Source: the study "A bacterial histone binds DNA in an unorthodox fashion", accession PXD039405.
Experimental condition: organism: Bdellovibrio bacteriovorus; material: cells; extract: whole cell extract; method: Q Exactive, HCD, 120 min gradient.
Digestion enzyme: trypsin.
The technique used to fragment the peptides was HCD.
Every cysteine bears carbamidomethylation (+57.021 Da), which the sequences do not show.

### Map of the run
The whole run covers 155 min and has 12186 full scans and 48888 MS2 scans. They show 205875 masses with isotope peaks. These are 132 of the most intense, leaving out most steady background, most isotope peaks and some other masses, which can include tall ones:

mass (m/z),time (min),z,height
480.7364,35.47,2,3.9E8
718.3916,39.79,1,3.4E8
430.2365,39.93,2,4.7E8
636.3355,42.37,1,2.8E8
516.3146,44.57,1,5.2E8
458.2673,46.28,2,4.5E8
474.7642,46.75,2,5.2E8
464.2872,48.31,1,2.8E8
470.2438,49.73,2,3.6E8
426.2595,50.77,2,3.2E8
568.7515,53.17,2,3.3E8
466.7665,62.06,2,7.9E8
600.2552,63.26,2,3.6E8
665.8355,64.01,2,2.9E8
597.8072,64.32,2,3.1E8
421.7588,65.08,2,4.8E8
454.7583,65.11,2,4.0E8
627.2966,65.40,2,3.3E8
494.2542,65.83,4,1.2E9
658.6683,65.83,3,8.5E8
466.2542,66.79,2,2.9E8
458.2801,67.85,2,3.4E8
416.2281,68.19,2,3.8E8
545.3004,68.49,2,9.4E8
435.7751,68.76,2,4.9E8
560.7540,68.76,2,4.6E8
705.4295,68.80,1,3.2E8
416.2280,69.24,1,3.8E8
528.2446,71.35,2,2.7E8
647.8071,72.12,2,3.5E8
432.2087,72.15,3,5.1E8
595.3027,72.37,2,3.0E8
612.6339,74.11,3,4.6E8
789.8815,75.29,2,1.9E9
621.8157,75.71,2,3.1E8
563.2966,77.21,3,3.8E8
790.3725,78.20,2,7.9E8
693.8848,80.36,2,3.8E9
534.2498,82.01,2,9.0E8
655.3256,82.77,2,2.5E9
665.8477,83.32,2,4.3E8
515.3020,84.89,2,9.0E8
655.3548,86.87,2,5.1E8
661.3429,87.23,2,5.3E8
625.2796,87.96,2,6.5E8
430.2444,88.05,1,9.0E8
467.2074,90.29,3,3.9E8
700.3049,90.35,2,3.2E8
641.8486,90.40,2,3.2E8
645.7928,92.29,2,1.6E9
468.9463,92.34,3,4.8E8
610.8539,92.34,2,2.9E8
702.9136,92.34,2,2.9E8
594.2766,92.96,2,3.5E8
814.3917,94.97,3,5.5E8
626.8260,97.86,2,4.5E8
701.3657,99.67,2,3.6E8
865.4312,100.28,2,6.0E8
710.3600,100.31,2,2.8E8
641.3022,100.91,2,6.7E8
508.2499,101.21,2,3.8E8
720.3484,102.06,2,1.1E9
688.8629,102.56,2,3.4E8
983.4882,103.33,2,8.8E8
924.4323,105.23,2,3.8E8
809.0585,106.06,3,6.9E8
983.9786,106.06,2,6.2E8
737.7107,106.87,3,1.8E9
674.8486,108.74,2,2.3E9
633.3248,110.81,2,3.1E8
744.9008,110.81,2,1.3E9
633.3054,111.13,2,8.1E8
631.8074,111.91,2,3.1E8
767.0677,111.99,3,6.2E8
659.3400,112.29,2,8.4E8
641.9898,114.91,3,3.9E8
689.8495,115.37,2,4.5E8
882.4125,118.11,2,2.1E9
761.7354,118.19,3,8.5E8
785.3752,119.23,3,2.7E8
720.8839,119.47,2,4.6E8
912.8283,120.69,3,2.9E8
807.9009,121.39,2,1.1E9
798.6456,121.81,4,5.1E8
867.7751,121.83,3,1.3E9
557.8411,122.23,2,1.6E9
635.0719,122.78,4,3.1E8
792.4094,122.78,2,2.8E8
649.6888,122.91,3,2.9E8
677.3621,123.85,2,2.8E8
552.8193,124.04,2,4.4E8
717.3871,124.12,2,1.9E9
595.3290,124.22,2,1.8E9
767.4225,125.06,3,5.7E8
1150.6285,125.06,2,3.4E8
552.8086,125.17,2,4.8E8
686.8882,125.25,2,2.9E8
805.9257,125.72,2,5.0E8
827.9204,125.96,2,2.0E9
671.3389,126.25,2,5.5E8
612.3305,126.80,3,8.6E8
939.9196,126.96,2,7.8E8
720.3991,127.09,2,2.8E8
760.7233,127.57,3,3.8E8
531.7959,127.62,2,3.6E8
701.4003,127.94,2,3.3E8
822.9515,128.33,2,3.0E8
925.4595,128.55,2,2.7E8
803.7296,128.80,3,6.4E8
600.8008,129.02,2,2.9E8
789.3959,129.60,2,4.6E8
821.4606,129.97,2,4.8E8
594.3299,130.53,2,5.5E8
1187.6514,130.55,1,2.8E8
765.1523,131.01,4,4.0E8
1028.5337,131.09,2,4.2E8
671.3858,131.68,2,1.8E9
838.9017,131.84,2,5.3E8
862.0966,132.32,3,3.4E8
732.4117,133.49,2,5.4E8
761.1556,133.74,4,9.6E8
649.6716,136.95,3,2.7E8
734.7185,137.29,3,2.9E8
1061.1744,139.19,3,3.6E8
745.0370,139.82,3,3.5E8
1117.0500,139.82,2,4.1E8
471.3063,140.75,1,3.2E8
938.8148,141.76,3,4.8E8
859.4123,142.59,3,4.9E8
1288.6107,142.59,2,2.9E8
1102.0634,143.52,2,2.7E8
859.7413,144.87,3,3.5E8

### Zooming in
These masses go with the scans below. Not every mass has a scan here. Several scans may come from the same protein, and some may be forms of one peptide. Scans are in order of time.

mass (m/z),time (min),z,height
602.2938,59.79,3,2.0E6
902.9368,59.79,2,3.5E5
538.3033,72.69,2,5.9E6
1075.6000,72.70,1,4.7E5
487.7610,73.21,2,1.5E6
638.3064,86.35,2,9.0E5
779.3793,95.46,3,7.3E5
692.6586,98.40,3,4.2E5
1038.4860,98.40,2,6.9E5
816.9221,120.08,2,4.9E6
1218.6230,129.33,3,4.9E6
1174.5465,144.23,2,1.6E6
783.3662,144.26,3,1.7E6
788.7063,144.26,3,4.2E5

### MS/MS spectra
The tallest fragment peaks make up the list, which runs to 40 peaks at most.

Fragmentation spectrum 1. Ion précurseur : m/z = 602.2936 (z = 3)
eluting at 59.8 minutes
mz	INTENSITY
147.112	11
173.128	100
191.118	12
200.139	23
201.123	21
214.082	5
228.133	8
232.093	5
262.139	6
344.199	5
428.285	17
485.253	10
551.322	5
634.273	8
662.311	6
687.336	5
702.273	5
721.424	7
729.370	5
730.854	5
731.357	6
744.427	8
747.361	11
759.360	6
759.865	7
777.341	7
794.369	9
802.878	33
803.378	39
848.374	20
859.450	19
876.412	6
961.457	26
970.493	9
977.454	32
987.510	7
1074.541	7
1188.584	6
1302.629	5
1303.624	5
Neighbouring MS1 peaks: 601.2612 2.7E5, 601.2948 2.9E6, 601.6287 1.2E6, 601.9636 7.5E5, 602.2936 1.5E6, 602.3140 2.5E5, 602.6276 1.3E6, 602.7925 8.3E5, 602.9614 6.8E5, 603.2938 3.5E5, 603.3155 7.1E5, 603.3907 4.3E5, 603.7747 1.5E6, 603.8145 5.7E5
Annotated peaks:
  147.112 y1
  173.128 a2
  200.139 internal-NL-CO
  201.123 b2
  214.082 internal-SGS-H2O
  228.133 internal-NL
  232.093 internal-SGS
  262.139 y2
  662.311 y5
  687.336 y12++
  730.854 y13++
  731.357 y13++ 13C
  759.360 y14++
  759.865 y14++ 13C
  777.341 y6
  794.369 y15-NH3++
  802.878 y15++
  803.378 y15++ 13C
  848.374 y7
  961.457 y8
  1074.541 y9
  1188.584 y10
  1302.629 y11
  1303.624 y11 13C
Ranked matches:
#1 TVSGSANNLLADRDEDK	99%
From: D-Ala-D-Ala carboxypeptidase 3 (S13) family (dacB, Q6MIC0)

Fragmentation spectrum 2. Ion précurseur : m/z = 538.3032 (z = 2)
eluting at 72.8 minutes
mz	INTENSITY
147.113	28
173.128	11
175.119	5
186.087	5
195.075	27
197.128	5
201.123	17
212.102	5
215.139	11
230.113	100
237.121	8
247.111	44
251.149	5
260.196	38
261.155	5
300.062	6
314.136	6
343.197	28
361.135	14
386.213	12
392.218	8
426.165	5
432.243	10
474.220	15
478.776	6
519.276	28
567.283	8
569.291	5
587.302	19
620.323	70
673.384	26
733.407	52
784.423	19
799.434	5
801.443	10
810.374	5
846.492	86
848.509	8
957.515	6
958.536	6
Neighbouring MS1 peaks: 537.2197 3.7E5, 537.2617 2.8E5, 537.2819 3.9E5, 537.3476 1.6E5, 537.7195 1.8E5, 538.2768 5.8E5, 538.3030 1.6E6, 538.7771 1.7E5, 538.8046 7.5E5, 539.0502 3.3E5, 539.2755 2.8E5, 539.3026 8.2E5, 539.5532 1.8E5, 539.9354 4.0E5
Annotated peaks:
  147.113 y1
  197.128 internal-LT-H2O
  212.102 b2-H2O
  215.139 internal-LT
  230.113 b2
  260.196 y2
  343.197 b3
  361.135 internal-TSGD
  432.243 y4
  478.776 y9-H2O++
  519.276 y5
  620.323 y6
  733.407 y7
  846.492 y8
  957.515 y9-NH3
Ranked matches:
#1 TQLLTSGDLK	99%
From: D-Ala-D-Ala carboxypeptidase 3 (S13) family (dacB, Q6MIC0)

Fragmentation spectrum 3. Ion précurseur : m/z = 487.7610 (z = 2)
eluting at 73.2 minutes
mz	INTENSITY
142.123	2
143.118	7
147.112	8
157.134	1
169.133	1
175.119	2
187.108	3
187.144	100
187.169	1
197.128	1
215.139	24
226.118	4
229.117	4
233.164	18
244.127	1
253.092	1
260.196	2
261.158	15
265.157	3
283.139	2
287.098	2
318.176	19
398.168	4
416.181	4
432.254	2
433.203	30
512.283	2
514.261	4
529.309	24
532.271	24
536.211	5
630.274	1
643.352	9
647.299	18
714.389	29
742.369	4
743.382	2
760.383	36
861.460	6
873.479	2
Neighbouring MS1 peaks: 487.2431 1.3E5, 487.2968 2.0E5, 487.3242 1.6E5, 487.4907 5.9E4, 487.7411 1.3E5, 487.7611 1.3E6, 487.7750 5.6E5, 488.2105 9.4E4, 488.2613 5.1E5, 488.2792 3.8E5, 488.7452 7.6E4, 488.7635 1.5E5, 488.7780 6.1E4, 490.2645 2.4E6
Annotated peaks:
  147.112 y1
  187.144 a2
  197.128 b2-H2O
  215.139 b2
  229.117 internal-LD
  244.127 y2-NH3
  261.158 y2
  287.098 internal-N(deam)GN
  318.176 y3
  416.181 y4-NH3
  433.203 y4
  532.271 y5
  630.274 y6-NH3
  647.299 y6
  742.369 y7-H2O
  760.383 y7
Ranked matches:
#1 TLLDVN(deam)GNK	98%
From: D-Ala-D-Ala carboxypeptidase 3 (S13) family (dacB, Q6MIC0)

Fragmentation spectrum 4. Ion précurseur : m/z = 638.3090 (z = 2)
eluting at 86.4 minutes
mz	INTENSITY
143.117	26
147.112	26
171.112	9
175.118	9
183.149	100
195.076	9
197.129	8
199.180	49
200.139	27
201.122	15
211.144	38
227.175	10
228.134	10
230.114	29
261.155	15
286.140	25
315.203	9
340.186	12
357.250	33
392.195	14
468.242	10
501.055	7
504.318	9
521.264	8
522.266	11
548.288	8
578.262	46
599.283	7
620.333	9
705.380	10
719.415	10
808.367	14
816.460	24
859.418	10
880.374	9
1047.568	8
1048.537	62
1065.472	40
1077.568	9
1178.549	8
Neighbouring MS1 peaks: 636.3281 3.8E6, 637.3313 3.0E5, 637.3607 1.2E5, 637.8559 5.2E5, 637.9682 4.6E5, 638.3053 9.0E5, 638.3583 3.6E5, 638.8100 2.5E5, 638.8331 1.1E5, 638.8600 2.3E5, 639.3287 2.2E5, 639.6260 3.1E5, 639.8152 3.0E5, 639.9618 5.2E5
Annotated peaks:
  143.117 internal-VA-CO
  147.112 y1
  171.112 internal-VA
  183.149 a2
  211.144 b2
  261.155 y2
  286.140 internal-VAD
  340.186 b3
  392.195 y3
  468.242 b4
  578.262 y5
  599.283 b5
  808.367 y7
  1065.472 y9
  1178.549 y10
Ranked matches:
#1 PIEQMVADMNK	99%
From: D-Ala-D-Ala carboxypeptidase 3 (S13) family (dacB, Q6MIC0)

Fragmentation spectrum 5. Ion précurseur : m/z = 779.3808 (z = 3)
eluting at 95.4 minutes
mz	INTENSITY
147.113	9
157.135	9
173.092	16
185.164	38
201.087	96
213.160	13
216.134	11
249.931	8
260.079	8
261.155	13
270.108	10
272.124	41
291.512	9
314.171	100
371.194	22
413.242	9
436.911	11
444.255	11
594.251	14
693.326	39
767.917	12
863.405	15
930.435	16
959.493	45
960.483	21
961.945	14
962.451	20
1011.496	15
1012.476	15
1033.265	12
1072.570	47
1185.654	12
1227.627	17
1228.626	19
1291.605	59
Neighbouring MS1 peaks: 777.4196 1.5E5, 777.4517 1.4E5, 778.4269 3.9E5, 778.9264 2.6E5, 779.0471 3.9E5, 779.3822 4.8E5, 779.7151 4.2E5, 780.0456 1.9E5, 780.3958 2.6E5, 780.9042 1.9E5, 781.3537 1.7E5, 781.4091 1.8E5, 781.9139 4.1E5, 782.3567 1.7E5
Annotated peaks:
  147.113 y1
  173.092 a2
  185.164 internal-LV-CO
  201.087 b2
  213.160 internal-LV
  216.134 internal-SK
  261.155 y2
  314.171 b3
  371.194 internal-IEQ
  413.242 b4
  594.251 y5
  693.326 y6
  961.945 y17++
  962.451 y17++ 13C
  1011.496 y18++
  1291.605 y11
Ranked matches:
#1 AELVAESESKPIEQMVADM(ox)NK picked at isotope +1	90%
From: D-Ala-D-Ala carboxypeptidase 3 (S13) family (dacB, Q6MIC0)

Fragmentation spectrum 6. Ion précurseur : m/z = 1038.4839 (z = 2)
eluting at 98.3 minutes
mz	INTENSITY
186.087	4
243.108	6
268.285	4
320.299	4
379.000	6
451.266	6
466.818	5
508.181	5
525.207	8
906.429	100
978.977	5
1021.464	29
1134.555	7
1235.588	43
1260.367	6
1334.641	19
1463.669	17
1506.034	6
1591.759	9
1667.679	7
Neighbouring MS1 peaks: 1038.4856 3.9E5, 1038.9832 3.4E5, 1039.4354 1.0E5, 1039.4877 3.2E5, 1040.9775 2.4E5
Annotated peaks:
  186.087 b2
  243.108 b3
  451.266 y3
  525.207 b7-NH3
  906.429 y7
  1021.464 y8
  1235.588 y10
  1591.759 y14
Ranked matches:
#1 ANGAGNGAEVTIDPENDYIR	90%
From: D-Ala-D-Ala carboxypeptidase 3 (S13) family (dacB, Q6MIC0)

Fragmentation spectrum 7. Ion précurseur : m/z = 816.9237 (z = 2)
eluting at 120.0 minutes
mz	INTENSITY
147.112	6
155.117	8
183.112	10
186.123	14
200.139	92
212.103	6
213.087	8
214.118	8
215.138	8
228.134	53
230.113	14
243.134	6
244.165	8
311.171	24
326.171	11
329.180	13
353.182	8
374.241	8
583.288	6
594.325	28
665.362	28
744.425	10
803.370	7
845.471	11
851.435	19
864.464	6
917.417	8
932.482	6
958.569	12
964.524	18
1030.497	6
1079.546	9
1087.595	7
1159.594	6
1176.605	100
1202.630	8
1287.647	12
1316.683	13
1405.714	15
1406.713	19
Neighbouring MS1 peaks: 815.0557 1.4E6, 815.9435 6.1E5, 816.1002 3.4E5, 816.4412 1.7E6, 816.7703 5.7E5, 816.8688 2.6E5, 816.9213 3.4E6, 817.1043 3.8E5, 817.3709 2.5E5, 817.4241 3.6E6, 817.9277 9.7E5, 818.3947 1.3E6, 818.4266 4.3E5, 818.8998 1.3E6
Annotated peaks:
  147.112 y1
  200.139 a2
  212.103 internal-TQ-H2O
  213.087 internal-PD
  215.138 internal-IT
  228.134 b2
  230.113 internal-TQ
  311.171 b3-H2O
  326.171 internal-PDL
  329.180 b3
  374.241 y3
  583.288 internal-PDLWA
  594.325 y5
  665.362 y6
  851.435 y7
  964.524 y8
  1079.546 y9
  1176.605 y10
  1287.647 y11-NH3
  1405.714 y12
  1406.713 y12 13C
Ranked matches:
#1 NITQPDLWAGYNLK	99%
From: D-Ala-D-Ala carboxypeptidase 3 (S13) family (dacB, Q6MIC0)

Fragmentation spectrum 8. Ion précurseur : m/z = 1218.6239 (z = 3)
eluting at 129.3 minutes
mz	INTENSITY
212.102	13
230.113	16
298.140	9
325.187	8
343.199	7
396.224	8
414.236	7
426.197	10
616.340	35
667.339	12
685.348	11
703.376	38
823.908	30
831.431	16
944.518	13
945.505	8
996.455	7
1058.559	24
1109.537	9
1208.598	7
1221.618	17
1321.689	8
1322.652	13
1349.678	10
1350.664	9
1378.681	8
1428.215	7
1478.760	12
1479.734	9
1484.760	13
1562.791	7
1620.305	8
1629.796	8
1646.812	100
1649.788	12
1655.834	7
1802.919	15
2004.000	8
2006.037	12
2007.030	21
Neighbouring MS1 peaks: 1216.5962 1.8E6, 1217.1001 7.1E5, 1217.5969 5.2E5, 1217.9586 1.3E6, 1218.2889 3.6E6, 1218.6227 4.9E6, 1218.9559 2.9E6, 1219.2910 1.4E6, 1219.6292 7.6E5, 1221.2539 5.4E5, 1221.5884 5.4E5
Annotated peaks:
  212.102 b3-H2O
  230.113 b3
  298.140 internal-PAE
  325.187 b4-H2O
  343.199 b4
  396.224 b5-H2O
  414.236 b5
  426.197 internal-PAEQ
  616.340 y6
  667.339 b8-H2O
  685.348 b8
  703.376 y7
  823.908 y15++
  831.431 y8
  944.518 y9
  1058.559 y10
  1221.618 y11
  1349.678 y12
  1378.681 y25++
  1428.215 y26++
  1484.760 y27++
  1562.791 y29++
  1620.305 y30++
  1629.796 y15-NH3
  1646.812 y15
  1655.834 y31++
  1802.919 y17
  2007.030 b20
Ranked matches:
#1 GATLADGVLVIN(deam)EHMQSLGVPAEQYNLQSPSGLSR picked at isotope +1	70%
#2 GATLADGVLVINEHMQ(deam)SLGVPAEQYNLQSPSGLSR picked at isotope +1	15%
From: D-Ala-D-Ala carboxypeptidase 3 (S13) family (dacB, Q6MIC0)

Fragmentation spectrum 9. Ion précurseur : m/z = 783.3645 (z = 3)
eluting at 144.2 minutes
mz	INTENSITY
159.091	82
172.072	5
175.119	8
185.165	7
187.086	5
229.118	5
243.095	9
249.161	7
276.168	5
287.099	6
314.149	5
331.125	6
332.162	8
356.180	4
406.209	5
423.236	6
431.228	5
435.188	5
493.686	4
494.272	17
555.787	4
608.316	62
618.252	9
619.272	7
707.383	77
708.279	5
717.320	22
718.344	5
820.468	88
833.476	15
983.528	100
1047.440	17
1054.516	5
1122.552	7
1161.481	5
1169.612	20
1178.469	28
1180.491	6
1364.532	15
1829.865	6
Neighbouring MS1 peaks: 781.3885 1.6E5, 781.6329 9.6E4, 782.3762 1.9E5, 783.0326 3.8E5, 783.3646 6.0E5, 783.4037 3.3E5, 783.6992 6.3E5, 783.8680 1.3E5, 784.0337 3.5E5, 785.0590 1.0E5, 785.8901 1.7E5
Annotated peaks:
  159.091 W immonium
  172.072 b3
  175.119 y1
  276.168 y2
  287.099 b4
  314.149 internal-PSF-H2O
  331.125 internal-SEN
  332.162 internal-PSF
  406.209 y3-NH3
  423.236 y3
  431.228 internal-PSFV
  494.272 y4
  608.316 y5
  618.252 b7
  707.383 y6
  717.320 b8
  820.468 y7
  983.528 y8
  1047.440 b11
  1169.612 y9
  1178.469 b12
Ranked matches:
#1 GGGDPSFVSENMWYLVNAFTR picked at isotope +1	99%
From: D-Ala-D-Ala carboxypeptidase 3 (S13) family (dacB, Q6MIC0)

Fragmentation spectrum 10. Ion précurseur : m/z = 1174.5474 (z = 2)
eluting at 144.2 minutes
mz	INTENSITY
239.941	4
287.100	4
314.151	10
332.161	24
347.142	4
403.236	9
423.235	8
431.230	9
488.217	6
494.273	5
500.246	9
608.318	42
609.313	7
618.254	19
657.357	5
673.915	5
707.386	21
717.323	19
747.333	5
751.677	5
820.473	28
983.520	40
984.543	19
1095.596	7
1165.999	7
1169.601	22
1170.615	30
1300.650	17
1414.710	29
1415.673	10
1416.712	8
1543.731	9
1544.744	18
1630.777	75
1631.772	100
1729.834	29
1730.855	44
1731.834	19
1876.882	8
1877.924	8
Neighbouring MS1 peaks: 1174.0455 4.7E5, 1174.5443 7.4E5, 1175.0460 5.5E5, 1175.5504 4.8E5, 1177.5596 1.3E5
Annotated peaks:
  287.100 b4
  314.151 internal-PSF-H2O
  332.161 internal-PSF
  423.235 y3
  431.230 internal-PSFV
  494.273 y4
  608.318 y5
  618.254 b7
  707.386 y6
  717.323 b8
  820.473 y7
  983.520 y8
  1169.601 y9
  1300.650 y10
  1414.710 y11
  1543.731 y12
  1544.744 y12 13C
  1630.777 y13
  1631.772 y13 13C
  1729.834 y14
  1876.882 y15
Ranked matches:
#1 GGGDPSFVSENMWYLVNAFTR picked at isotope +1	99%
From: D-Ala-D-Ala carboxypeptidase 3 (S13) family (dacB, Q6MIC0)

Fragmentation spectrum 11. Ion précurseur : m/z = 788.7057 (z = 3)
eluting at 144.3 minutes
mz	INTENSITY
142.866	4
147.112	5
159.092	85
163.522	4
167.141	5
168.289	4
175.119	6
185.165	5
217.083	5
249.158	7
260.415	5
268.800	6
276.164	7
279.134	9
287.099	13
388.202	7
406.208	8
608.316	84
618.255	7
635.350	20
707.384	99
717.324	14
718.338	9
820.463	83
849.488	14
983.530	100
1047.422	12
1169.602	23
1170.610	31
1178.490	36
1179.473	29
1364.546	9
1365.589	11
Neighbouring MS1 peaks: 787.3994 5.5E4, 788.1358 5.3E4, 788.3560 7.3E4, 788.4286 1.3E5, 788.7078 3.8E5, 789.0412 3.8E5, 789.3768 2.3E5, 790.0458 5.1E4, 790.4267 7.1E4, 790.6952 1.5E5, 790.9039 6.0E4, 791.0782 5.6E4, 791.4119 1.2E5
Annotated peaks:
  159.092 W immonium
  175.119 y1
  217.083 internal-SE
  276.164 y2
  287.099 b4
  406.208 y3-NH3
  608.316 y5
  618.255 b7
  707.384 y6
  717.324 b8
  820.463 y7
  983.530 y8
  1047.422 b11
  1169.602 y9
  1170.610 y9 13C
Ranked matches:
#1 GGGDPSFVSENM(ox)WYLVNAFTR picked at isotope +1	85%
From: D-Ala-D-Ala carboxypeptidase 3 (S13) family (dacB, Q6MIC0)

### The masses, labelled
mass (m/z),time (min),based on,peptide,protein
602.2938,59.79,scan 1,TVSGSANNLLADRDEDK,dacB
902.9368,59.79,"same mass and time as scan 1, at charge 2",TVSGSANNLLADRDEDK,dacB
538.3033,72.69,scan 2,TQLLTSGDLK,dacB
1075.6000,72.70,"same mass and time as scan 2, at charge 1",TQLLTSGDLK,dacB
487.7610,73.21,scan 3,TLLDVN(deam)GNK,dacB
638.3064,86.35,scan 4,PIEQMVADMNK,dacB
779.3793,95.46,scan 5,AELVAESESKPIEQMVADM(ox)NK picked at isotope +1,dacB
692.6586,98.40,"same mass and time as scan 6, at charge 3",ANGAGNGAEVTIDPENDYIR,dacB
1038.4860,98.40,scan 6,ANGAGNGAEVTIDPENDYIR,dacB
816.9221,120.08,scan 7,NITQPDLWAGYNLK,dacB
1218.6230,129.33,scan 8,GATLADGVLVIN(deam)EHMQSLGVPAEQYNLQSPSGLSR picked at isotope +1 (uncertain),dacB
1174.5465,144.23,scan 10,GGGDPSFVSENMWYLVNAFTR picked at isotope +1,dacB
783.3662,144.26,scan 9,GGGDPSFVSENMWYLVNAFTR picked at isotope +1,dacB
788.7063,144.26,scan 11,GGGDPSFVSENM(ox)WYLVNAFTR picked at isotope +1,dacB

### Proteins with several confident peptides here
- Scans 1, 2, 3, 4, 5, 6, 7, 8, 9, 10 and 11: 9 peptides of D-Ala-D-Ala carboxypeptidase 3 (S13) family (dacB, Q6MIC0). These scans cover residues 20-28, 56-65, 77-97, 152-171, 178-194, 219-232, 255-275 and 297-331 of its 436 residues.